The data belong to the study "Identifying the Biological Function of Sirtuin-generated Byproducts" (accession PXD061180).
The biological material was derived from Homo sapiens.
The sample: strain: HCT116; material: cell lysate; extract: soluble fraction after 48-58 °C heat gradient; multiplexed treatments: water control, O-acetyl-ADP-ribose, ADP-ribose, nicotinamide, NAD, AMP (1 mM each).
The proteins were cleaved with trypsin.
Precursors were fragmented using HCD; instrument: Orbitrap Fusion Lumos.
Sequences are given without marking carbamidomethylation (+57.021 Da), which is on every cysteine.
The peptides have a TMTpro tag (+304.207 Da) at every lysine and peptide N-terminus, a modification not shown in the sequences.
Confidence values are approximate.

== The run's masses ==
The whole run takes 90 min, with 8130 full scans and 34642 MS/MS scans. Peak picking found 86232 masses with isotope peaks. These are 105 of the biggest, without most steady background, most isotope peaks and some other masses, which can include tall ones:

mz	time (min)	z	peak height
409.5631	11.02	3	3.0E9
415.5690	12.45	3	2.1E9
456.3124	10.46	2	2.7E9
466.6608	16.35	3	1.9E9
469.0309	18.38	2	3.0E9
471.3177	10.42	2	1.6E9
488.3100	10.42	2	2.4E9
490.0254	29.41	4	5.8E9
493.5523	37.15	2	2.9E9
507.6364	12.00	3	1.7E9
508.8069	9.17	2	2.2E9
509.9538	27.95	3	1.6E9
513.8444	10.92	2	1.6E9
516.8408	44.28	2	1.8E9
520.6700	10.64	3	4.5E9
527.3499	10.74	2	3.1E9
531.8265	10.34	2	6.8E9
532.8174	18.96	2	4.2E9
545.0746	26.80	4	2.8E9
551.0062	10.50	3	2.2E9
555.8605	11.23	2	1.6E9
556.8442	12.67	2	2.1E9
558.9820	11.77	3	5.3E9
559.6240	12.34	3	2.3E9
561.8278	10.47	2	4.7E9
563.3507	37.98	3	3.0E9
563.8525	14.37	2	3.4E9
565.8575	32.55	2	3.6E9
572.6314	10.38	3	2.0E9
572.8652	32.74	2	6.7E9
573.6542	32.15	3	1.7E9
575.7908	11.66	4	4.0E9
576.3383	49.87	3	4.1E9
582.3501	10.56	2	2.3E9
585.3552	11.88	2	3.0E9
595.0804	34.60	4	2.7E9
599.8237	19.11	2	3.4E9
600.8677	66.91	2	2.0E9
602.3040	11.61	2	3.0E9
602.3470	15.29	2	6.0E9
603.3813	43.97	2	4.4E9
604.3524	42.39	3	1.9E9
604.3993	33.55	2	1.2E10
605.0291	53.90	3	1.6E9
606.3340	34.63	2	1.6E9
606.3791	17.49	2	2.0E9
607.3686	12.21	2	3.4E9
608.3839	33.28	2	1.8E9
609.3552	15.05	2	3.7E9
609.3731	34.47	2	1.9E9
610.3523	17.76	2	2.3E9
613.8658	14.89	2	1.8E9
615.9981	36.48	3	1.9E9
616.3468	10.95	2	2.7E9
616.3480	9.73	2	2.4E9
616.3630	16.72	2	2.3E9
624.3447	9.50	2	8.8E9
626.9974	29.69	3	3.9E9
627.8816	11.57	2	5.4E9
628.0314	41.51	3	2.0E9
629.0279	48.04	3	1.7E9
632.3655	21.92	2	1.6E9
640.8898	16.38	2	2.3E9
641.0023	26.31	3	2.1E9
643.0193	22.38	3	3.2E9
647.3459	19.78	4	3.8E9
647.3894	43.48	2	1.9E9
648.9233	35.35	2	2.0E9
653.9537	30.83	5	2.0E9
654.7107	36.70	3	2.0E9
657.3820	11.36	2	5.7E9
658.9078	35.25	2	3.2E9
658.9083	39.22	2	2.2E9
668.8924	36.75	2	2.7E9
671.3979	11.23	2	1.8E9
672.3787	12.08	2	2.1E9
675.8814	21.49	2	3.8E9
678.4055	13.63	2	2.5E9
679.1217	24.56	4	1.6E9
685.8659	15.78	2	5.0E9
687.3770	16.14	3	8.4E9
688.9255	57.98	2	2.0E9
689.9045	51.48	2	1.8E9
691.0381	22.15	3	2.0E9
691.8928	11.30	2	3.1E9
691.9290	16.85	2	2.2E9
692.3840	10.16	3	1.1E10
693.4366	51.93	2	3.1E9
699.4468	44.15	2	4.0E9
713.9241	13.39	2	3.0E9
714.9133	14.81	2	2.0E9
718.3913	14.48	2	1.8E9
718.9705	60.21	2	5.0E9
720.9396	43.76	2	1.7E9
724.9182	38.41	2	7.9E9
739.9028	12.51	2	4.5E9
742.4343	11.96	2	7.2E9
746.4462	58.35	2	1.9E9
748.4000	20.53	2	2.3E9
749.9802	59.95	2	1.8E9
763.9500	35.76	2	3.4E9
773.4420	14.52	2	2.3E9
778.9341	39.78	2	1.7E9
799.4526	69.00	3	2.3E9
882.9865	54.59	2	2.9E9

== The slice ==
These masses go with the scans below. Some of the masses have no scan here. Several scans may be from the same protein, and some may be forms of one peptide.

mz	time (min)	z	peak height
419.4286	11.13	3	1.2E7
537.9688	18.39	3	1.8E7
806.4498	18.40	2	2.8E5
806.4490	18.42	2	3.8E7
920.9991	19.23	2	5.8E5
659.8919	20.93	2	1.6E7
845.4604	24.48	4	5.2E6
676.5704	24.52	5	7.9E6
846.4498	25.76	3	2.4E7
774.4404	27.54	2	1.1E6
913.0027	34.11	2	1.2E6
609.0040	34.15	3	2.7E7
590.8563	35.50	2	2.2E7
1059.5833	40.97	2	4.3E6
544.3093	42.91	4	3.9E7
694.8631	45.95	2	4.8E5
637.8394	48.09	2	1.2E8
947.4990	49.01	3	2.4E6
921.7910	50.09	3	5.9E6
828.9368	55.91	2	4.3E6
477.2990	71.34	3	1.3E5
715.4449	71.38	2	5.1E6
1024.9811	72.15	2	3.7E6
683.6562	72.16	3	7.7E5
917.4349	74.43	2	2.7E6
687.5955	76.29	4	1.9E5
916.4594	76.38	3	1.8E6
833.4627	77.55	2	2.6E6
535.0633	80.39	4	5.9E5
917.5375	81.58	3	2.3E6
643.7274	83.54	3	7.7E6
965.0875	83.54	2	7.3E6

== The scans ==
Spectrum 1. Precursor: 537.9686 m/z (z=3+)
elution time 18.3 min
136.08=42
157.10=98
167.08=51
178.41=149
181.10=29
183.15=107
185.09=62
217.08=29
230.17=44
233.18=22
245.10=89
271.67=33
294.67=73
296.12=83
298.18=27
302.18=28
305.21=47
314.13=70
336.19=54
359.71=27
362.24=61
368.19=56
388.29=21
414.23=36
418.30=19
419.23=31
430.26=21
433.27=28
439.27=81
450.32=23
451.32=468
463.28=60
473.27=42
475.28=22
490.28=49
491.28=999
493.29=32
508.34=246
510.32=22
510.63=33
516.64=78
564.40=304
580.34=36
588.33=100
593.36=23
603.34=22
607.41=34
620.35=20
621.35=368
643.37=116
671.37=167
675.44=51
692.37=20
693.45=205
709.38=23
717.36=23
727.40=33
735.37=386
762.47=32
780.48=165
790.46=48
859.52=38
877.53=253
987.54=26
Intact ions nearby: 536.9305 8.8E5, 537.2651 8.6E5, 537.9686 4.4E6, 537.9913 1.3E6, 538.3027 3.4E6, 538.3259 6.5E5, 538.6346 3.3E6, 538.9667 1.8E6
Marked peaks:
| m/z | ion |
|---|---|
| 157.10 | internal-PS-CO |
| 167.08 | internal-PS-H2O |
| 185.09 | internal-PS |
| 217.08 | internal-SE |
| 245.10 | internal-PM(ox) |
| 296.12 | internal-PSE-H2O |
| 305.21 | cleaved tag |
| 314.13 | internal-PSE |
| 362.24 | b1 |
| 430.26 | y5-H2O 2+ |
| 439.27 | y5 2+ |
| 451.32 | y1 |
| 463.28 | a2 |
| 473.27 | b2-H2O |
| 491.28 | b2 |
| 516.64 | parent-CH4SO 3+ |
| 564.40 | y2 |
| 588.33 | b3 |
| 671.37 | b4-CH4SO |
| 675.44 | y3-H2O |
| 693.45 | y3 |
| 717.36 | b4-H2O |
| 735.37 | b4 |
| 762.47 | y4-H2O |
| 780.48 | y4 |
| 859.52 | y5-H2O |
| 877.53 | y5 |
First choice: GEPM(ox)PSELK (0.99)
From: Glyoxylate reductase/hydroxypyruvate reductase (GRHPR, Q9UBQ7)

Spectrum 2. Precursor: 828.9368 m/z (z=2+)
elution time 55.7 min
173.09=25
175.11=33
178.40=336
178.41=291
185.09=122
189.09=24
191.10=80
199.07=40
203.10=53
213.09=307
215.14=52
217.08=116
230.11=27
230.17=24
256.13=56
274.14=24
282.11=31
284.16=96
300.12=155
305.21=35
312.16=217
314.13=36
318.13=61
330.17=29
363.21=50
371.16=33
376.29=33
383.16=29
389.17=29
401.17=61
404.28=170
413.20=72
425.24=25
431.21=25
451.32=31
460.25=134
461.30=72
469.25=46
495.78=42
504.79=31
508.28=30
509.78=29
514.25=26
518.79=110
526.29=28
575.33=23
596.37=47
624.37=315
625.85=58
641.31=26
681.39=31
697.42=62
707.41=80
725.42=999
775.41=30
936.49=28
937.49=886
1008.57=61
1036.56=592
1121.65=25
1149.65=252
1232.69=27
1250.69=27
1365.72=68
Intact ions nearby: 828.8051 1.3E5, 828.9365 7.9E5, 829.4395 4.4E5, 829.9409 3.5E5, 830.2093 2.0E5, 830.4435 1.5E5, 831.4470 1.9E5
Marked peaks:
| m/z | ion |
|---|---|
| 173.09 | y2-H2O |
| 175.11 | internal-TT-CO |
| 185.09 | internal-PD-CO |
| 189.09 | internal-TD-CO |
| 191.10 | y2 |
| 199.07 | internal-TD-H2O |
| 203.10 | internal-TT |
| 213.09 | internal-PD |
| 215.14 | internal-LT |
| 217.08 | internal-TD |
| 274.14 | y3-H2O |
| 300.12 | internal-TDT-H2O |
| 305.21 | cleaved tag |
| 312.16 | internal-PDV |
| 314.13 | internal-TPD |
| 318.13 | internal-TDT |
| 330.17 | internal-LTD |
| 376.29 | a1 |
| 389.17 | y4-H2O |
| 404.28 | b1 |
| 413.20 | internal-TPDV |
| 425.24 | internal-PDVL |
| 431.21 | internal-LTDT |
| 461.30 | b2 |
| 526.29 | internal-PDVLT |
| 596.37 | a3 |
| 624.37 | b3 |
| 641.31 | internal-PDVLTD |
| 697.42 | a4 |
| 707.41 | b4-H2O |
| 725.42 | b4 |
| 937.49 | b6 |
| 1008.57 | a7 |
| 1036.56 | b7 |
| 1121.65 | a8 |
| 1149.65 | b8 |
| 1232.69 | b9-H2O |
| 1250.69 | b9 |
| 1365.72 | b10 |
First choice: VGYTPDVLTDTTA (0.99)
From: Glyoxylate reductase/hydroxypyruvate reductase (GRHPR, Q9UBQ7)

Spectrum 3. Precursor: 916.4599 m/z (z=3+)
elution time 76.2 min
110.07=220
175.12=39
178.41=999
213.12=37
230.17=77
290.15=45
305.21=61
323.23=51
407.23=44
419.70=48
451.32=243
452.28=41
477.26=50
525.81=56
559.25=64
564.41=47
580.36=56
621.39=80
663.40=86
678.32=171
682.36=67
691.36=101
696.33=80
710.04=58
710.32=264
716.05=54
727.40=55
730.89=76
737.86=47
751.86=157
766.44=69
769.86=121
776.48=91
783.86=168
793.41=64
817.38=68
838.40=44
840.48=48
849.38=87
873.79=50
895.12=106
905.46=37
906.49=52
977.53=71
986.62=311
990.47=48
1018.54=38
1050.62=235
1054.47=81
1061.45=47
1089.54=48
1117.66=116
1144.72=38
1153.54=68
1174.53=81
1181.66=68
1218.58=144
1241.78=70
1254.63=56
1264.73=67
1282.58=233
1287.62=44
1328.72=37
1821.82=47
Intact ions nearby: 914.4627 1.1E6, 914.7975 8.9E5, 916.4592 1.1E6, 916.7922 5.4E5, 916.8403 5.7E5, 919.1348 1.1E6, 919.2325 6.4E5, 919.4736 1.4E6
Marked peaks:
| m/z | ion |
|---|---|
| 110.07 | imm. H |
| 305.21 | cleaved tag |
| 451.32 | y1 |
| 477.26 | b2 |
| 525.81 | y6 2+ |
| 580.36 | y2 |
| 663.40 | y3-CH4SO |
| 691.36 | b4 |
| 710.32 | b10 2+ |
| 727.40 | y3 |
| 776.48 | y4-CH4SO |
| 783.86 | b11 2+ |
| 838.40 | b5 |
| 840.48 | y4 |
| 849.38 | b12 2+ |
| 895.12 | parent-CH4SO 3+ |
| 986.62 | y6-CH4SO |
| 990.47 | b7-CH4SO |
| 1050.62 | y6 |
| 1054.47 | b7 |
| 1089.54 | b8-CH4SO |
| 1117.66 | y7-CH4SO |
| 1153.54 | b8 |
| 1181.66 | y7 |
| 1218.58 | b9-CH4SO |
| 1264.73 | y8-CH4SO |
| 1282.58 | b9 |
| 1328.72 | y8 |
First choice: GDVDM(ox)SEVEHFMPILM(ox)EK (0.99)
From: AP-1 complex subunit mu-1 (AP1M1, Q9BXS5)

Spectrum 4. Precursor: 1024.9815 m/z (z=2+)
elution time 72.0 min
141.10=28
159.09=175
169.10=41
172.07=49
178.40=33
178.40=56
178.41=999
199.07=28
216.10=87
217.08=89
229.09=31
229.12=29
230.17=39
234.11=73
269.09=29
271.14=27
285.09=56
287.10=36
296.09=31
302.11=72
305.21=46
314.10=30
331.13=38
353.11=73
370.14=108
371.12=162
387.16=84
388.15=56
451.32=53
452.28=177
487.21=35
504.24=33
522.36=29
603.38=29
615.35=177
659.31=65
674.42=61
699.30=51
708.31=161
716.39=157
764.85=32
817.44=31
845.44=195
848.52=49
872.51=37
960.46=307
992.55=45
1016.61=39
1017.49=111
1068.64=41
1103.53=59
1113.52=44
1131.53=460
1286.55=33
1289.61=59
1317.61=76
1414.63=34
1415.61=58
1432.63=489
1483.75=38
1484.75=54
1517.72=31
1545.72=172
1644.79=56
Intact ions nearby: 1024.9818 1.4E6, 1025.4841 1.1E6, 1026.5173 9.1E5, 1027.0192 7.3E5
Marked peaks:
| m/z | ion |
|---|---|
| 159.09 | imm. W |
| 172.07 | internal-GN |
| 216.10 | y2-H2O |
| 217.08 | y2-NH3 |
| 229.09 | internal-NN |
| 229.12 | internal-DL |
| 234.11 | y2 |
| 271.14 | internal-VGN |
| 287.10 | internal-DGN |
| 302.11 | internal-WD |
| 305.21 | cleaved tag |
| 331.13 | y3-NH3 |
| 387.16 | y4-H2O |
| 388.15 | y4-NH3 |
| 452.28 | b1 |
| 487.21 | y5-NH3 |
| 504.24 | y5 |
| 615.35 | b2 |
| 716.39 | b3 |
| 817.44 | a4 |
| 845.44 | b4 |
| 960.46 | b5 |
| 1017.49 | b6 |
| 1103.53 | a7 |
| 1113.52 | b7-H2O |
| 1131.53 | b7 |
| 1289.61 | a8 |
| 1317.61 | b8 |
| 1414.63 | b9-H2O |
| 1415.61 | b9-NH3 |
| 1432.63 | b9 |
| 1517.72 | a10 |
| 1545.72 | b10 |
| 1644.79 | b11 |
First choice: FYTEDGNWDLVGNNT (0.99)
From: Catalase (CAT, P04040)

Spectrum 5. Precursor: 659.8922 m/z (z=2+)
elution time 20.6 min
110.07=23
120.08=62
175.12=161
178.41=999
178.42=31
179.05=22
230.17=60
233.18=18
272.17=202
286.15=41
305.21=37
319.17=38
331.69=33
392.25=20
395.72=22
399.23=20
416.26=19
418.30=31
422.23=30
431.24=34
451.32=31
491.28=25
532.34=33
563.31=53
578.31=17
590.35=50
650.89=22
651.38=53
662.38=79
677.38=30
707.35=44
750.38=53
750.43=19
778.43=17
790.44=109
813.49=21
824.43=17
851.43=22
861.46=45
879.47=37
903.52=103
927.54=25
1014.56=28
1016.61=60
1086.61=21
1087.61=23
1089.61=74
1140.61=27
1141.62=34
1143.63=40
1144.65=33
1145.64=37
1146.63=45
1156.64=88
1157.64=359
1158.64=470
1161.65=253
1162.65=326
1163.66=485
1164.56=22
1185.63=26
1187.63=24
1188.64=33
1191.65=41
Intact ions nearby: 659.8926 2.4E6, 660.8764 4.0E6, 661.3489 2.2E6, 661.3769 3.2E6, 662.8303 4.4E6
Marked peaks:
| m/z | ion |
|---|---|
| 175.12 | y1 |
| 286.15 | y2-NH3 |
| 305.21 | cleaved tag |
| 392.25 | b1 |
| 399.23 | y3-NH3 |
| 416.26 | y3 |
| 563.31 | b3 |
| 650.89 | parent-H2O 2+ |
| 651.38 | parent-NH3 2+ |
| 662.38 | b4 |
| 790.44 | b5 |
| 813.49 | y7 |
| 903.52 | b6 |
| 927.54 | y8 |
| 1016.61 | b7 |
First choice: SNGVQLLQR (0.99)
From: Protein unc-45 homolog A (UNC45A, Q9H3U1)

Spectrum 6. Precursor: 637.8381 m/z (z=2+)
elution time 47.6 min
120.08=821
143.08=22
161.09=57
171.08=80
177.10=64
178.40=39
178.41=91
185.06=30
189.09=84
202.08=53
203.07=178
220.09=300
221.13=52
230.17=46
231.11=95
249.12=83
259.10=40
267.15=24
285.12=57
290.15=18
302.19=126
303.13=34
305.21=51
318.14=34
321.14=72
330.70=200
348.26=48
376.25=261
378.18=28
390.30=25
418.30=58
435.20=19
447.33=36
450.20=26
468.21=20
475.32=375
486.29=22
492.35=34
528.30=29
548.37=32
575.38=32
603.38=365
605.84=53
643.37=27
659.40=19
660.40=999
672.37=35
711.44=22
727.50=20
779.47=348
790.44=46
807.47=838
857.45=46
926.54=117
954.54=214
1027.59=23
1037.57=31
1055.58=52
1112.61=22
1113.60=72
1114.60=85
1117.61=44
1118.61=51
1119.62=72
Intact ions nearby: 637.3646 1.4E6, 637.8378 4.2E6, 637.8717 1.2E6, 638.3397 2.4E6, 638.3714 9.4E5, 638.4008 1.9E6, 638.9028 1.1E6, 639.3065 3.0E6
Marked peaks:
| m/z | ion |
|---|---|
| 120.08 | imm. F |
| 161.09 | internal-TS-CO |
| 171.08 | internal-TS-H2O |
| 189.09 | internal-TS |
| 202.08 | y2-H2O |
| 203.07 | y2-NH3 |
| 220.09 | y2 |
| 221.13 | internal-FT-CO |
| 231.11 | internal-FT-H2O |
| 249.12 | internal-FT |
| 303.13 | y3-H2O |
| 305.21 | cleaved tag |
| 321.14 | y3 |
| 348.26 | a1 |
| 376.25 | b1 |
| 447.33 | a2 |
| 450.20 | y4-H2O |
| 468.21 | y4 |
| 475.32 | b2 |
| 575.38 | a3 |
| 603.38 | b3 |
| 643.37 | b4-NH3 |
| 660.40 | b4 |
| 779.47 | a5 |
| 790.44 | b5-NH3 |
| 807.47 | b5 |
| 926.54 | a6 |
| 954.54 | b6 |
| 1027.59 | a7 |
| 1037.57 | b7-H2O |
| 1055.58 | b7 |
First choice: AVQGFFTSN (0.99)
From: 26S proteasome non-ATPase regulatory subunit 3 (PSMD3, O43242)

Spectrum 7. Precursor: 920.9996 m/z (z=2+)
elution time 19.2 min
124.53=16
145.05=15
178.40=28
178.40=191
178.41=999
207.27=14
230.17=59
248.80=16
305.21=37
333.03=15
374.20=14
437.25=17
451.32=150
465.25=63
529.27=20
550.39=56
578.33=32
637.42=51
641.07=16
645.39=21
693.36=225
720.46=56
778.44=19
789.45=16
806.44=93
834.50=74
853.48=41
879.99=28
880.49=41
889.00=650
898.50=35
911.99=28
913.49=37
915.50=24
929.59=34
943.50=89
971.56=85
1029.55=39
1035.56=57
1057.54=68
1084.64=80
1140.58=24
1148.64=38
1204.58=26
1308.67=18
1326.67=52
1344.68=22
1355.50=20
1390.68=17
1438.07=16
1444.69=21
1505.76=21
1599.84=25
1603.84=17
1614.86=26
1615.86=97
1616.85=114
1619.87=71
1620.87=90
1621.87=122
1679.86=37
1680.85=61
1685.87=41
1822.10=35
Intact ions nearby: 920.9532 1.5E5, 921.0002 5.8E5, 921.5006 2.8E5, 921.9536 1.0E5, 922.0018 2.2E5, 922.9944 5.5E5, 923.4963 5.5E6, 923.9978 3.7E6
Marked peaks:
| m/z | ion |
|---|---|
| 305.21 | cleaved tag |
| 437.25 | a1 |
| 451.32 | y1 |
| 465.25 | b1 |
| 529.27 | b6 2+ |
| 550.39 | y2 |
| 578.33 | b2 |
| 637.42 | y3 |
| 693.36 | b3 |
| 720.46 | y4-CH4SO |
| 778.44 | a4 |
| 806.44 | b4 |
| 834.50 | y5-CH4SO |
| 880.49 | y5-H2O |
| 889.00 | parent-CH4SO 2+ |
| 898.50 | y5 |
| 911.99 | parent-H2O 2+ |
| 915.50 | a5 |
| 943.50 | b5 |
| 971.56 | y6-CH4SO |
| 1029.55 | a6 |
| 1035.56 | y6 |
| 1057.54 | b6 |
| 1084.64 | y7-CH4SO |
| 1140.58 | b7-CH4SO |
| 1148.64 | y7 |
| 1204.58 | b7 |
| 1326.67 | b9-CH4SO |
| 1390.68 | b9 |
First choice: CLDIHNM(ox)SVK (0.99)
From: 26S proteasome non-ATPase regulatory subunit 3 (PSMD3, O43242)

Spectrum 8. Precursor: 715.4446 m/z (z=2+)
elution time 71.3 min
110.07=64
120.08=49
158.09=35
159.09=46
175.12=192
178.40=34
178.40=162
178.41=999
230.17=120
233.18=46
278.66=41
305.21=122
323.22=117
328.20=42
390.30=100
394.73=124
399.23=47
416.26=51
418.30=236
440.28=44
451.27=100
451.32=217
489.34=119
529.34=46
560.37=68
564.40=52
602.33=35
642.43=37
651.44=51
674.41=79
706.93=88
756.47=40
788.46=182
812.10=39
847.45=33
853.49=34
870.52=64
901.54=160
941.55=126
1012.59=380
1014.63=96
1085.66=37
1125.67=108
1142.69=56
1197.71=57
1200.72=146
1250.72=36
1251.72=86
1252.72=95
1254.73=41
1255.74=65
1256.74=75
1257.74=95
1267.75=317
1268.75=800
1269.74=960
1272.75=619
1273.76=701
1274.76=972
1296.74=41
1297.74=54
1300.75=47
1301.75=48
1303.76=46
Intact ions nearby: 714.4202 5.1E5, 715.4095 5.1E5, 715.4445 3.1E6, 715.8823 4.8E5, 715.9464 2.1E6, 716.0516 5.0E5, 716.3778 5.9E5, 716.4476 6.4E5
Marked peaks:
| m/z | ion |
|---|---|
| 158.09 | y1-NH3 |
| 175.12 | y1 |
| 305.21 | cleaved tag |
| 328.20 | y3-NH3 |
| 390.30 | a1 |
| 399.23 | y4-NH3 |
| 416.26 | y4 |
| 418.30 | b1 |
| 489.34 | b2 |
| 529.34 | y5 |
| 560.37 | b3 |
| 642.43 | y6 |
| 674.41 | b4 |
| 706.93 | parent-NH3 2+ |
| 756.47 | y7 |
| 788.46 | b5 |
| 853.49 | y8-NH3 |
| 870.52 | y8 |
| 901.54 | b6 |
| 941.55 | y9 |
| 1012.59 | y10 |
| 1014.63 | b7 |
| 1085.66 | b8 |
| 1142.69 | b9 |
First choice: LAANNLLAGLR (0.99)
From: Glyoxylate reductase/hydroxypyruvate reductase (GRHPR, Q9UBQ7)

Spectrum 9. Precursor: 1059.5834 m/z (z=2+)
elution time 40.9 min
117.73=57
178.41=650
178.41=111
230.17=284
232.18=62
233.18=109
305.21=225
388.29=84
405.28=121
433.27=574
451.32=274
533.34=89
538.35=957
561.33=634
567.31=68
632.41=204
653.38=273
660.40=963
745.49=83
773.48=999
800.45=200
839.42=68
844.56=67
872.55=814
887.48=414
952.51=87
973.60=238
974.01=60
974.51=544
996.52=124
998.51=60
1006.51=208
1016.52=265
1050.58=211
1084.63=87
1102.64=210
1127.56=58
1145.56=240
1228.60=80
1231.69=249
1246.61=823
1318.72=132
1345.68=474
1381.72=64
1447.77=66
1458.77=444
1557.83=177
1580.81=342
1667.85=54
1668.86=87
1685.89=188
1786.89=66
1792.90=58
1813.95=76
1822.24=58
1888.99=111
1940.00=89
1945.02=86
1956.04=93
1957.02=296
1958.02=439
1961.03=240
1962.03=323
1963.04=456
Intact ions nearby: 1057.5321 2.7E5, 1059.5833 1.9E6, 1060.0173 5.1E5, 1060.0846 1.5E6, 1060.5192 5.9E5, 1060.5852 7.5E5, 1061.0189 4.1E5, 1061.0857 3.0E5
Marked peaks:
| m/z | ion |
|---|---|
| 305.21 | cleaved tag |
| 405.28 | a1 |
| 433.27 | b1 |
| 451.32 | y1 |
| 533.34 | a2 |
| 538.35 | y2 |
| 561.33 | b2 |
| 632.41 | a3 |
| 653.38 | y3 |
| 660.40 | b3 |
| 745.49 | a4 |
| 773.48 | b4 |
| 800.45 | y4 |
| 844.56 | a5 |
| 872.55 | b5 |
| 887.48 | y5 |
| 973.60 | b6 |
| 998.51 | y6-H2O |
| 1016.52 | y6 |
| 1050.58 | parent-H2O 2+ |
| 1084.63 | b7-H2O |
| 1102.64 | b7 |
| 1127.56 | y7-H2O |
| 1145.56 | y7 |
| 1228.60 | y8-H2O |
| 1231.69 | b8 |
| 1246.61 | y8 |
| 1318.72 | b9 |
| 1345.68 | y9 |
| 1447.77 | b10-H2O |
| 1458.77 | y10 |
| 1557.83 | y11 |
| 1580.81 | b11 |
| 1667.85 | b12 |
| 1668.86 | y12-NH3 |
| 1685.89 | y12 |
First choice: QQVLVTEESFDSK (0.99)
From: Threonylcarbamoyladenosine tRNA methylthiotransferase (CDKAL1, Q5VV42)

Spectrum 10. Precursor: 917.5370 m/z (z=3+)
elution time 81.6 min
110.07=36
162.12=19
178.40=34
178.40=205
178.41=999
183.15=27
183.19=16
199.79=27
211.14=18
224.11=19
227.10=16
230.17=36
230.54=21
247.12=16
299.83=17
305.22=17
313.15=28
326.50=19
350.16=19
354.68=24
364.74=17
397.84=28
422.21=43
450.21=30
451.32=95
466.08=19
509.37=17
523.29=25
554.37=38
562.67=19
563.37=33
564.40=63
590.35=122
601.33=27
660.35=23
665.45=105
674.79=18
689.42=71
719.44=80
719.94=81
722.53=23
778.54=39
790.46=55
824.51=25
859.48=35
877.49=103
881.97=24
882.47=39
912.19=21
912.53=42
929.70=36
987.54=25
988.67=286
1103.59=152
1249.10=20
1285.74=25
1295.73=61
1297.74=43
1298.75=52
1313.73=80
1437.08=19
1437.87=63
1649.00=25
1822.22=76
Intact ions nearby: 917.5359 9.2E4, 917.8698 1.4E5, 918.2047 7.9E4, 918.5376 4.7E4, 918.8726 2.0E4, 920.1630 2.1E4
Marked peaks:
| m/z | ion |
|---|---|
| 110.07 | imm. H |
| 305.22 | cleaved tag |
| 313.15 | internal-PTN |
| 450.21 | internal-PTNH |
| 451.32 | y1 |
| 523.29 | internal-PLPTN |
| 554.37 | y7-H2O 2+ |
| 563.37 | y7 2+ |
| 564.40 | y2 |
| 590.35 | b3 |
| 660.35 | internal-PLPTNH |
| 665.45 | y3 |
| 689.42 | b4 |
| 719.44 | y10 2+ |
| 719.94 | y10 2+ 13C |
| 778.54 | y4 |
| 790.46 | b5 |
| 824.51 | y12 2+ |
| 859.48 | b6-H2O |
| 877.49 | b6 |
| 881.97 | b14 2+ |
| 882.47 | b14 2+ 13C |
| 988.67 | y6 |
| 1103.59 | b8 |
| 1285.74 | a10 |
| 1313.73 | b10 |
| 1437.87 | y10 |
First choice: GLDVTSPEPLPTNHPLLTLK (0.99)
From: Glyoxylate reductase/hydroxypyruvate reductase (GRHPR, Q9UBQ7)

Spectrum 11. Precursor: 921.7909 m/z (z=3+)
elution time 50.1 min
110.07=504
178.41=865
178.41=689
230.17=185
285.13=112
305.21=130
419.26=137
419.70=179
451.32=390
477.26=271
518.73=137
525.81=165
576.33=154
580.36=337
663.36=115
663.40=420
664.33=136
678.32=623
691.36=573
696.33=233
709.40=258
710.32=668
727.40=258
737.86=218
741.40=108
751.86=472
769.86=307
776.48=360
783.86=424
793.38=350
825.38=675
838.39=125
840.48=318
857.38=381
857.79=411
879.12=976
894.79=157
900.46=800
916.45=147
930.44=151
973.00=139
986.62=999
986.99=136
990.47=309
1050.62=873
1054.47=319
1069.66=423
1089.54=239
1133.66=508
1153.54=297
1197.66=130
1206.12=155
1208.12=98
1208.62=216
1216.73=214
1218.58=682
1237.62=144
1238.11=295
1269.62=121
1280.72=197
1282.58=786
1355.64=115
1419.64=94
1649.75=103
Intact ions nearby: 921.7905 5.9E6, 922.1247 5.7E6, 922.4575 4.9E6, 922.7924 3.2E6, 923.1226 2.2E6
Compared with scan 3, this peptide measures about 15.99 Da heavier. The peaks in common include scan 3's b5, b7, b8, b9, b10 2+, b11 2+, y1 and y2. Shifted by that mass: scan 3's y7 to 1197.66.
Marked peaks:
| m/z | ion |
|---|---|
| 110.07 | imm. H |
| 305.21 | cleaved tag |
| 451.32 | y1 |
| 477.26 | b2 |
| 576.33 | b3 |
| 580.36 | y2 |
| 663.36 | a4 |
| 691.36 | b4 |
| 710.32 | b10 2+ |
| 741.40 | y9 2+ |
| 783.86 | b11 2+ |
| 838.39 | b5 |
| 900.46 | parent-CH4SO 3+ |
| 990.47 | b7-CH4SO |
| 1054.47 | b7 |
| 1089.54 | b8-CH4SO |
| 1153.54 | b8 |
| 1197.66 | y7 |
| 1218.58 | b9-CH4SO |
| 1282.58 | b9 |
| 1355.64 | b10-CH4SO |
| 1419.64 | b10 |
First choice: GDVDM(ox)SEVEHFMPILM(diox)EK (0.70); or GDVDM(ox)SEVEHFM(diox)PILMEK (0.15)
The peaks do not settle the modification site.
From: AP-1 complex subunit mu-1 (AP1M1, Q9BXS5)

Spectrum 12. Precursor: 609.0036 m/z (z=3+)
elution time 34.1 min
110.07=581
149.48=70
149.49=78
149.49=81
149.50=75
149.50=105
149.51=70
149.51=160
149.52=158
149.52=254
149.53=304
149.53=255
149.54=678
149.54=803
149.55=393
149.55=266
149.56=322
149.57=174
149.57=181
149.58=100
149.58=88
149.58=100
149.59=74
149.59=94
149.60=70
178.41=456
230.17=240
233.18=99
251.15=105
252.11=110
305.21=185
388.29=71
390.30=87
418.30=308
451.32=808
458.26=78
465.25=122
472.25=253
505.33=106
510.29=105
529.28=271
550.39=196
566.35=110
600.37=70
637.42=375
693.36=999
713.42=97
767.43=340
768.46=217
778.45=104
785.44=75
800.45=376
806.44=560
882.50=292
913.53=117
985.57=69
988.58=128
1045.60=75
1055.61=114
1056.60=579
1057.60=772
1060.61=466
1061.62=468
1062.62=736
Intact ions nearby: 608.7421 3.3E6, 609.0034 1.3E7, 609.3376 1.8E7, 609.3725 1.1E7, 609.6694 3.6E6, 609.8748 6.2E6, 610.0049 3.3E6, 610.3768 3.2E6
Compared with scan 7, the neutral mass is about 16.00 Da lighter. The peaks in common include that scan's b1, b3, b4, b6 2+, y1, y2 and y3. Moved by the same mass: that scan's y5 to 882.50.
Marked peaks:
| m/z | ion |
|---|---|
| 110.07 | imm. H |
| 305.21 | cleaved tag |
| 451.32 | y1 |
| 465.25 | b1 |
| 472.25 | b5 2+ |
| 510.29 | y6 2+ |
| 529.28 | b6 2+ |
| 550.39 | y2 |
| 637.42 | y3 |
| 693.36 | b3 |
| 768.46 | y4 |
| 778.45 | a4 |
| 806.44 | b4 |
| 882.50 | y5 |
First choice: CLDIHNMSVK (0.99)
From: 26S proteasome non-ATPase regulatory subunit 3 (PSMD3, O43242)

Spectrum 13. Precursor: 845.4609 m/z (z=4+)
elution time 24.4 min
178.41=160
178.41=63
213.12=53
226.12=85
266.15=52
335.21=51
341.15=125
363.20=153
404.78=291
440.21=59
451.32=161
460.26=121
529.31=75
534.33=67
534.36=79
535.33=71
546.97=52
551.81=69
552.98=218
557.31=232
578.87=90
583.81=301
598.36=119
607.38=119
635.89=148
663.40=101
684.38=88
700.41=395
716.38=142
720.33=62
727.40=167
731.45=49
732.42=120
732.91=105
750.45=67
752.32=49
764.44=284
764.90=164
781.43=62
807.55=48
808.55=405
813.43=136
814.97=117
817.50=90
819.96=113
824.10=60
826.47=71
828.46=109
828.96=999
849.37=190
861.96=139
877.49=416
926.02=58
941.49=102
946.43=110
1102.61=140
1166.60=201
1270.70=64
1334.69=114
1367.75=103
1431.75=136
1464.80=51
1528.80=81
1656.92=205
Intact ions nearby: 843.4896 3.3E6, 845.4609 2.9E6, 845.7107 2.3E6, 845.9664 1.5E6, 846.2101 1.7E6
Marked peaks:
| m/z | ion |
|---|---|
| 226.12 | internal-PQ |
| 266.15 | internal-PPA |
| 341.15 | internal-PQD |
| 363.20 | internal-PPPA |
| 404.78 | b2 2+ |
| 440.21 | internal-PQDV |
| 451.32 | y1 |
| 460.26 | internal-PPPPA |
| 534.36 | y2-CH4SO |
| 551.81 | y7-CH4SO 2+ |
| 557.31 | internal-PPPPPA |
| 578.87 | b6 2+ |
| 583.81 | y7 2+ |
| 598.36 | y2 |
| 607.38 | b7 2+ |
| 635.89 | b8 2+ |
| 663.40 | y3-CH4SO |
| 684.38 | y10-CH4SO 2+ |
| 700.41 | b9 2+ |
| 716.38 | y10 2+ |
| 727.40 | y3 |
| 732.91 | y11-CH4SO 2+ |
| 764.44 | b10 2+ |
| 764.90 | y11 2+ |
| 781.43 | y12-CH4SO 2+ |
| 808.55 | b2 |
| 813.43 | y12 2+ |
| 819.96 | b11-H2O 2+ |
| 826.47 | y4 |
| 828.96 | b11 2+ |
| 861.96 | y13 2+ |
| 877.49 | b12 2+ |
| 926.02 | b13 2+ |
| 941.49 | y5 |
| 1102.61 | y7-CH4SO |
| 1166.60 | y7 |
| 1270.70 | y9-CH4SO |
| 1334.69 | y9 |
| 1367.75 | y10-CH4SO |
| 1431.75 | y10 |
| 1464.80 | y11-CH4SO |
| 1528.80 | y11 |
| 1656.92 | b11 |
First choice: AKPPPGGGEQEPPPPPAPQDVEM(ox)K (0.99)
From: 26S proteasome non-ATPase regulatory subunit 3 (PSMD3, O43242)

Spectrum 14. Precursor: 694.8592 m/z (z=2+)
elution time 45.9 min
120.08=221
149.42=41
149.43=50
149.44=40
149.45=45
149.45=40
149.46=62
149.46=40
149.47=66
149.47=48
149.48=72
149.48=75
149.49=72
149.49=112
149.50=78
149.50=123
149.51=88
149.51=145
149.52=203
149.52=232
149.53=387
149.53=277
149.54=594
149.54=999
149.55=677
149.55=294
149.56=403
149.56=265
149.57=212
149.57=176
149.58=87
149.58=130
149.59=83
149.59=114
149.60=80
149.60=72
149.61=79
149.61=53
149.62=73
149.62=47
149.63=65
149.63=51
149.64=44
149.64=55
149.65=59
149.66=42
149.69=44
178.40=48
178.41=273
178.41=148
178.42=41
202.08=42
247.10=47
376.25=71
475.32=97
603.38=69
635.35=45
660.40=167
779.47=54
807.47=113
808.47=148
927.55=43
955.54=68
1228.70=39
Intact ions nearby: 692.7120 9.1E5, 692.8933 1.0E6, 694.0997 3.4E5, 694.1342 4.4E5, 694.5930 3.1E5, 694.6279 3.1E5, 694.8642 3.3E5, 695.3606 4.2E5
Compared with scan 6, the neutral mass is about 114.04 Da heavier. Recurring here: scan 6's b1, b2, b3, b4 and b5.
Marked peaks:
| m/z | ion |
|---|---|
| 120.08 | imm. F |
| 247.10 | y2 |
| 376.25 | b1 |
| 475.32 | b2 |
| 603.38 | b3 |
| 660.40 | b4 |
| 779.47 | a5 |
| 807.47 | b5 |
First choice: AVQGFFTSNN (0.65)
From: 26S proteasome non-ATPase regulatory subunit 3 (PSMD3, O43242), if the peptide is right

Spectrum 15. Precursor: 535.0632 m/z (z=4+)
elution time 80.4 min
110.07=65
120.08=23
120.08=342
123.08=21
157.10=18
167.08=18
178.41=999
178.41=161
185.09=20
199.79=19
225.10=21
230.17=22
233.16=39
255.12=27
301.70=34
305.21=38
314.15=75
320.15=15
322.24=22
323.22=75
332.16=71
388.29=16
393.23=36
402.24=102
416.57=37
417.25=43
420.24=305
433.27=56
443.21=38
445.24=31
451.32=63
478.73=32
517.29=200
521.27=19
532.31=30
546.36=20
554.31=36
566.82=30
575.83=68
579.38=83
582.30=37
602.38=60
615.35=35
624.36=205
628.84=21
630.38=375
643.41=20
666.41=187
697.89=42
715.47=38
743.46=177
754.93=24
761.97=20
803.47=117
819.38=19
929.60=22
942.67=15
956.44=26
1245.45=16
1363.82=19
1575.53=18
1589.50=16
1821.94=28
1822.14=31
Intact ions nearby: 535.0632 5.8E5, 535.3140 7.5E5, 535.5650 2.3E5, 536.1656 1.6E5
Marked peaks:
| m/z | ion |
|---|---|
| 110.07 | imm. H |
| 120.08 | imm. F |
| 157.10 | internal-PS-CO |
| 167.08 | internal-PS-H2O |
| 185.09 | internal-PS |
| 225.10 | internal-HS |
| 305.21 | cleaved tag |
| 314.15 | internal-FPS-H2O |
| 332.16 | internal-FPS |
| 393.23 | y4-H2O 2+ |
| 402.24 | y4 2+ |
| 416.57 | y8 3+ |
| 420.24 | b1 |
| 445.24 | internal-LFPS |
| 451.32 | y1 |
| 517.29 | b2 |
| 532.31 | y6 2+ |
| 566.82 | y7-H2O 2+ |
| 575.83 | y7 2+ |
| 579.38 | y2 |
| 582.30 | internal-PSFIH |
| 602.38 | a3 |
| 615.35 | y8-H2O 2+ |
| 624.36 | y8 2+ |
| 630.38 | b3 |
| 666.41 | y3 |
| 697.89 | y9 2+ |
| 715.47 | a4 |
| 743.46 | b4 |
| 803.47 | y4 |
First choice: DPILFPSFIHSQK (0.99)
From: Catalase (CAT, P04040)

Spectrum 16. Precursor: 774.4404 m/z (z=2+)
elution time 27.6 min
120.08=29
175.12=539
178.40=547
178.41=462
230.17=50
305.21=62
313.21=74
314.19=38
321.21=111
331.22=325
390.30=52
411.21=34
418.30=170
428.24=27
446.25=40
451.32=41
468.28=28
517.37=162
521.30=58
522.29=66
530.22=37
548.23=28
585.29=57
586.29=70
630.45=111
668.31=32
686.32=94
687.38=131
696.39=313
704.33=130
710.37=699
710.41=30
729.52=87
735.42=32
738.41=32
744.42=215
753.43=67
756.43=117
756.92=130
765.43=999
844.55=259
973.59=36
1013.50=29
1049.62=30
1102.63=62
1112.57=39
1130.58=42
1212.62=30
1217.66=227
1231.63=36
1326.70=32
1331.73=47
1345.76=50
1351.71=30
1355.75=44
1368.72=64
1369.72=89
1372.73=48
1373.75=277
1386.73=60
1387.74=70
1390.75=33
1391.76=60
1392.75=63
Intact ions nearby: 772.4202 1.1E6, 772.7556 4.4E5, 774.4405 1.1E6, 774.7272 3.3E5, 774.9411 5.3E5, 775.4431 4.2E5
Marked peaks:
| m/z | ion |
|---|---|
| 175.12 | y1 |
| 305.21 | cleaved tag |
| 313.21 | y2-H2O |
| 314.19 | y2-NH3 |
| 331.22 | y2 |
| 390.30 | a1 |
| 418.30 | b1 |
| 428.24 | y3-H2O |
| 446.25 | y3 |
| 517.37 | b2 |
| 530.22 | internal-EEDR |
| 630.45 | b3 |
| 686.32 | y5-H2O |
| 687.38 | b9 2+ |
| 704.33 | y5 |
| 729.52 | b4 |
| 765.43 | parent-H2O 2+ |
| 844.55 | b5 |
| 973.59 | b6 |
| 1013.50 | y8-H2O |
| 1102.63 | b7 |
| 1112.57 | y9-H2O |
| 1130.58 | y9 |
| 1217.66 | b8 |
| 1345.76 | a9 |
| 1355.75 | b9-H2O |
| 1373.75 | b9 |
First choice: LVLVDEEDRR (0.99)
From: Vacuolar protein sorting-associated protein 26A (VPS26A, O75436)

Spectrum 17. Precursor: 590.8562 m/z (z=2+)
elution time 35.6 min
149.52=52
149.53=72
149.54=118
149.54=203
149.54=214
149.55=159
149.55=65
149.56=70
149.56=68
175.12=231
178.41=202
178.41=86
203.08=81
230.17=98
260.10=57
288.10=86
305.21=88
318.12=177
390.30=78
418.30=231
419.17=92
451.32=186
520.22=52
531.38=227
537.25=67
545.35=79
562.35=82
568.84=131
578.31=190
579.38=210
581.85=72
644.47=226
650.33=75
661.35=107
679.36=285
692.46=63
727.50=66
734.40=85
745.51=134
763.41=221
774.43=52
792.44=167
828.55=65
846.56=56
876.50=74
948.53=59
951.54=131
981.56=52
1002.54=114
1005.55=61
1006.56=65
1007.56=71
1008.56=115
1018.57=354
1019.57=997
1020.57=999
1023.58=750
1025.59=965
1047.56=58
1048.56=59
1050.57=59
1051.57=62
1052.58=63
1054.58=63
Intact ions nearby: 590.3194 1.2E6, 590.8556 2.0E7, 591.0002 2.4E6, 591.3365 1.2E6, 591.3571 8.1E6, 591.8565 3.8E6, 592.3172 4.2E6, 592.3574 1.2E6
Marked peaks:
| m/z | ion |
|---|---|
| 175.12 | y1 |
| 305.21 | cleaved tag |
| 318.12 | y2-NH3 |
| 390.30 | a1 |
| 418.30 | b1 |
| 419.17 | y3-NH3 |
| 520.22 | y4-NH3 |
| 531.38 | b2 |
| 537.25 | y4 |
| 581.85 | parent-H2O 2+ |
| 644.47 | b3 |
| 650.33 | y5 |
| 727.50 | b4-H2O |
| 745.51 | b4 |
| 763.41 | y6 |
| 828.55 | b5-H2O |
| 846.56 | b5 |
First choice: LLLTTCR (0.99)
From: Glyoxylate reductase/hydroxypyruvate reductase (GRHPR, Q9UBQ7)

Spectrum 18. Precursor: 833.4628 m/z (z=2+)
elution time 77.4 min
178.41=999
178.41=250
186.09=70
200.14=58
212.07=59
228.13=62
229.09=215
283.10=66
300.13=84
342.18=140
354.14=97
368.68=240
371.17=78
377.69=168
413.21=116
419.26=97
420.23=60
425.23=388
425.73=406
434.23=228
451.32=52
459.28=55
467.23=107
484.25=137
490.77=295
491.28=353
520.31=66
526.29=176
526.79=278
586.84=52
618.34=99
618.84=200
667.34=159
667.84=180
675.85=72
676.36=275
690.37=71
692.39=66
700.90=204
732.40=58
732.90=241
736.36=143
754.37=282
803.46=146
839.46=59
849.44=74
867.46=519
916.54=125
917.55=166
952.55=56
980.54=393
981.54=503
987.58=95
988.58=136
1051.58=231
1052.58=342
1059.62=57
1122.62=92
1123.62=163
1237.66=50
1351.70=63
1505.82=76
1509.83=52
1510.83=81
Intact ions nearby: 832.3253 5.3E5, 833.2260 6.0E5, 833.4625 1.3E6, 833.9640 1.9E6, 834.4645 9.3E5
Marked peaks:
| m/z | ion |
|---|---|
| 419.26 | b1 |
| 520.31 | b2 |
| 667.34 | b3 |
| 690.37 | b4-CH4SO |
| 736.36 | b4-H2O |
| 754.37 | b4 |
| 803.46 | b5-CH4SO |
| 839.46 | a5 |
| 849.44 | b5-H2O |
| 867.46 | b5 |
| 916.54 | b6-CH4SO |
| 952.55 | a6 |
| 980.54 | b6 |
| 987.58 | b7-CH4SO |
| 1051.58 | b7 |
| 1122.62 | b8 |
First choice: NTM(ox)SLLAANNLLA (0.99)
From: Glyoxylate reductase/hydroxypyruvate reductase (GRHPR, Q9UBQ7)

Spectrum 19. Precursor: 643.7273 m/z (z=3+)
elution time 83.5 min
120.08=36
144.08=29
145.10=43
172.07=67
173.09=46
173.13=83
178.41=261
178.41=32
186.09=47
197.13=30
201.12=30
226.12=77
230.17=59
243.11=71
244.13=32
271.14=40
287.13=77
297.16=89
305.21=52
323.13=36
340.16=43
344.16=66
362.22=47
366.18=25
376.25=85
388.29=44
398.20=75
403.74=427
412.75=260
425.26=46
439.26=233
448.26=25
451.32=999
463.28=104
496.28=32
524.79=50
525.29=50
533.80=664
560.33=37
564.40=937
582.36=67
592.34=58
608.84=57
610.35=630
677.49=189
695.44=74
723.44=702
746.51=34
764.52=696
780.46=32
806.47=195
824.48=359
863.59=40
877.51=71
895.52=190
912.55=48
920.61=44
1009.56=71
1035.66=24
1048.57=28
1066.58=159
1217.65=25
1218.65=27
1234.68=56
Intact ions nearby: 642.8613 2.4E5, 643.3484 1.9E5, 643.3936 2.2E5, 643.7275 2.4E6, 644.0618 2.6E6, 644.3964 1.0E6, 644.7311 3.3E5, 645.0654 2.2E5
Marked peaks:
| m/z | ion |
|---|---|
| 120.08 | imm. F |
| 144.08 | internal-NG-CO |
| 145.10 | internal-TA-CO |
| 172.07 | internal-NG |
| 173.09 | internal-TA |
| 173.13 | internal-SL-CO |
| 186.09 | internal-AN |
| 201.12 | internal-SL |
| 226.12 | internal-GVS-H2O |
| 243.11 | internal-ANG |
| 244.13 | internal-GVS |
| 271.14 | internal-NGV |
| 287.13 | internal-TAN |
| 305.21 | cleaved tag |
| 344.16 | internal-TANG |
| 376.25 | b1 |
| 451.32 | y1 |
| 463.28 | b2 |
| 564.40 | y2 |
| 582.36 | a3 |
| 592.34 | b3-H2O |
| 610.35 | b3 |
| 677.49 | y3 |
| 695.44 | a4 |
| 723.44 | b4 |
| 746.51 | y4-H2O |
| 764.52 | y4 |
| 806.47 | b5-H2O |
| 824.48 | b5 |
| 863.59 | y5 |
| 877.51 | b6-H2O |
| 895.52 | b6 |
| 920.61 | y6 |
| 1009.56 | b7 |
| 1048.57 | b8-H2O |
| 1066.58 | b8 |
| 1234.68 | b10-H2O |
First choice: ASFITANGVSLLK (0.99)
From: Protein unc-45 homolog A (UNC45A, Q9H3U1)

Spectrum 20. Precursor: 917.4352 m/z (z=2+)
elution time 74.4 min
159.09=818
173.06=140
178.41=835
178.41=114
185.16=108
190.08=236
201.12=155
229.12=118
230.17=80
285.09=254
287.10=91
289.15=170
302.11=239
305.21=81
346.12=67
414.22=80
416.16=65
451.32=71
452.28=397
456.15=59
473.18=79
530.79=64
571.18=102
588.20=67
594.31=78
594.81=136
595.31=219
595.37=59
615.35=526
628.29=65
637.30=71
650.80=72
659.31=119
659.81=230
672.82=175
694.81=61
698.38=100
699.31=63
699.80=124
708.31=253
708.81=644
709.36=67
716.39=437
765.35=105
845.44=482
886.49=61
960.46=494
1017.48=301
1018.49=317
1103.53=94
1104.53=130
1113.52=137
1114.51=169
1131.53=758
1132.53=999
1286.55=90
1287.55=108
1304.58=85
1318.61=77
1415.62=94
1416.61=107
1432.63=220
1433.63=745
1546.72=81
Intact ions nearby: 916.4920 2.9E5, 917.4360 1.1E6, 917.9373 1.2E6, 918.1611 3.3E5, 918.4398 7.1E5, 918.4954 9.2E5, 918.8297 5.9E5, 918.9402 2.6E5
Relative to scan 4, this peptide measures about 215.09 Da lighter. The peaks in common include scan 4's b1, b2, b3, b4, b5, b6, b7 and b9. Shifted by that mass: that scan's y5 to 289.15 (y3 here).
Marked peaks:
| m/z | ion |
|---|---|
| 159.09 | imm. W |
| 173.06 | y2-NH3 |
| 190.08 | y2 |
| 201.12 | internal-DL-CO |
| 229.12 | internal-DL |
| 287.10 | internal-DGN |
| 289.15 | y3 |
| 302.11 | internal-WD |
| 305.21 | cleaved tag |
| 346.12 | internal-TED |
| 416.16 | internal-NWD |
| 452.28 | b1 |
| 473.18 | internal-DGNW |
| 615.35 | b2 |
| 698.38 | b3-H2O |
| 716.39 | b3 |
| 845.44 | b4 |
| 960.46 | b5 |
| 1017.48 | b6 |
| 1018.49 | b6 13C |
| 1103.53 | a7 |
| 1113.52 | b7-H2O |
| 1114.51 | b7-H2O 13C |
| 1131.53 | b7 |
| 1132.53 | b7 13C |
| 1415.62 | b9-NH3 |
| 1416.61 | b9-NH3 13C |
| 1432.63 | b9 |
First choice: FYTEDGNWDLVGN (0.99)
From: Catalase (CAT, P04040)

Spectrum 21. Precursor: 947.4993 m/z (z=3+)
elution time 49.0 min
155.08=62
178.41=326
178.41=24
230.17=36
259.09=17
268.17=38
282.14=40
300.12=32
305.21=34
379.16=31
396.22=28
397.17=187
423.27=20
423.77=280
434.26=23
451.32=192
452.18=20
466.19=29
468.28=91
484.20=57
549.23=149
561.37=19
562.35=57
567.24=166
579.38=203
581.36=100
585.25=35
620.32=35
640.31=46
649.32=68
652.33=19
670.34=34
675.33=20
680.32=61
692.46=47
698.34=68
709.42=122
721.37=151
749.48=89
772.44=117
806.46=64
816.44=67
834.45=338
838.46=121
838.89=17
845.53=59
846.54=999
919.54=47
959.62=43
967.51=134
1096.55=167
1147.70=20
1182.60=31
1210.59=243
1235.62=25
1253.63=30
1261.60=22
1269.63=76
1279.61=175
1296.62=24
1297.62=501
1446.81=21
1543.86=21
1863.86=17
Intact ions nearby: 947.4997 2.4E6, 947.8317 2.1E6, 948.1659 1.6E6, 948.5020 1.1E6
Marked peaks:
| m/z | ion |
|---|---|
| 155.08 | internal-PG |
| 259.09 | internal-EE |
| 268.17 | internal-IPG |
| 282.14 | internal-SPP |
| 300.12 | internal-PSD |
| 305.21 | cleaved tag |
| 396.22 | internal-PGIQ |
| 397.17 | internal-PPSD |
| 423.77 | y5 2+ |
| 451.32 | y1 |
| 468.28 | b1 |
| 484.20 | internal-PPSDS |
| 561.37 | y2-H2O |
| 562.35 | y2-NH3 |
| 579.38 | y2 |
| 581.36 | b2 |
| 585.25 | internal-PPSDST |
| 692.46 | y3 |
| 709.42 | b3 |
| 749.48 | y4 |
| 772.44 | y12 2+ |
| 838.46 | b4 |
| 846.54 | y5 |
| 959.62 | y6 |
| 967.51 | b5 |
| 1096.55 | b6 |
| 1147.70 | y8 |
| 1182.60 | a7 |
| 1210.59 | b7 |
| 1269.63 | a8 |
| 1279.61 | b8-H2O |
| 1297.62 | b8 |
| 1446.81 | y11 |
| 1543.86 | y12 |
| 1863.86 | b14-H2O |
First choice: YLQEEENSPPSDSTIPGIQK (0.99)
From: Threonylcarbamoyladenosine tRNA methylthiotransferase (CDKAL1, Q5VV42)

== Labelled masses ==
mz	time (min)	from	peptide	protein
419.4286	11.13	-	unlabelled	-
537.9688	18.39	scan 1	GEPM(ox)PSELK	GRHPR
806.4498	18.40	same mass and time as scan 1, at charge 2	GEPM(ox)PSELK	GRHPR
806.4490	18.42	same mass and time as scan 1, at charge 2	GEPM(ox)PSELK	GRHPR
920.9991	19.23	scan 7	CLDIHNM(ox)SVK	PSMD3
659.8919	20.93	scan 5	SNGVQLLQR	UNC45A
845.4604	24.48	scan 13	AKPPPGGGEQEPPPPPAPQDVEM(ox)K	PSMD3
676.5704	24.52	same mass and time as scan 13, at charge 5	AKPPPGGGEQEPPPPPAPQDVEM(ox)K	PSMD3
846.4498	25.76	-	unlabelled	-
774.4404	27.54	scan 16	LVLVDEEDRR	VPS26A
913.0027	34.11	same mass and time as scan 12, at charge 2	CLDIHNMSVK	PSMD3
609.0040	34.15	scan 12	CLDIHNMSVK	PSMD3
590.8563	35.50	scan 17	LLLTTCR	GRHPR
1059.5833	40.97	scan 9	QQVLVTEESFDSK	CDKAL1
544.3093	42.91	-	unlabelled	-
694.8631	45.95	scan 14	AVQGFFTSNN (uncertain)	PSMD3, if the peptide is right
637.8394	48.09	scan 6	AVQGFFTSN	PSMD3
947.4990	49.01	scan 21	YLQEEENSPPSDSTIPGIQK	CDKAL1
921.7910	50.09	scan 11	GDVDM(ox)SEVEHFMPILM(diox)EK (site uncertain)	AP1M1
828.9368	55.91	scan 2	VGYTPDVLTDTTA	GRHPR
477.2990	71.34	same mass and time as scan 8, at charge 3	LAANNLLAGLR	GRHPR
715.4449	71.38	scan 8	LAANNLLAGLR	GRHPR
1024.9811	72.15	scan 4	FYTEDGNWDLVGNNT	CAT
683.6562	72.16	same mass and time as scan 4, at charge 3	FYTEDGNWDLVGNNT	CAT
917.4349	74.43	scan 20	FYTEDGNWDLVGN	CAT
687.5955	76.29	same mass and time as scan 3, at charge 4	GDVDM(ox)SEVEHFMPILM(ox)EK	AP1M1
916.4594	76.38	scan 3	GDVDM(ox)SEVEHFMPILM(ox)EK	AP1M1
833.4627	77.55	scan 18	NTM(ox)SLLAANNLLA	GRHPR
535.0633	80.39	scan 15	DPILFPSFIHSQK	CAT
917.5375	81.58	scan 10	GLDVTSPEPLPTNHPLLTLK	GRHPR
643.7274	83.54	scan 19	ASFITANGVSLLK	UNC45A
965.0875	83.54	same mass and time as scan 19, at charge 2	ASFITANGVSLLK	UNC45A

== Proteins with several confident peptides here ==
- Scans 1, 2, 8, 10, 17 and 18: 6 peptides of Glyoxylate reductase/hydroxypyruvate reductase (GRHPR, Q9UBQ7). These scans cover residues 100-112, 118-124, 267-286 and 303-327 of its 328 residues.
- Scans 4, 15 and 20: 3 peptides of Catalase (CAT, P04040). These scans cover residues 136-150 and 157-169 of its 527 residues.
- Scans 5 and 19: 2 peptides of Protein unc-45 homolog A (UNC45A, Q9H3U1). These scans cover residues 194-202 and 471-483 of its 944 residues.
- Scans 6, 7, 12 and 13: 3 peptides of 26S proteasome non-ATPase regulatory subunit 3 (PSMD3, O43242). These scans cover residues 15-38, 116-124 and 483-492 of its 534 residues. Scan 14 may belong here too.
- Scans 9 and 21: 2 peptides of Threonylcarbamoyladenosine tRNA methylthiotransferase (CDKAL1, Q5VV42). These scans cover residues 46-65 and 438-450 of its 579 residues.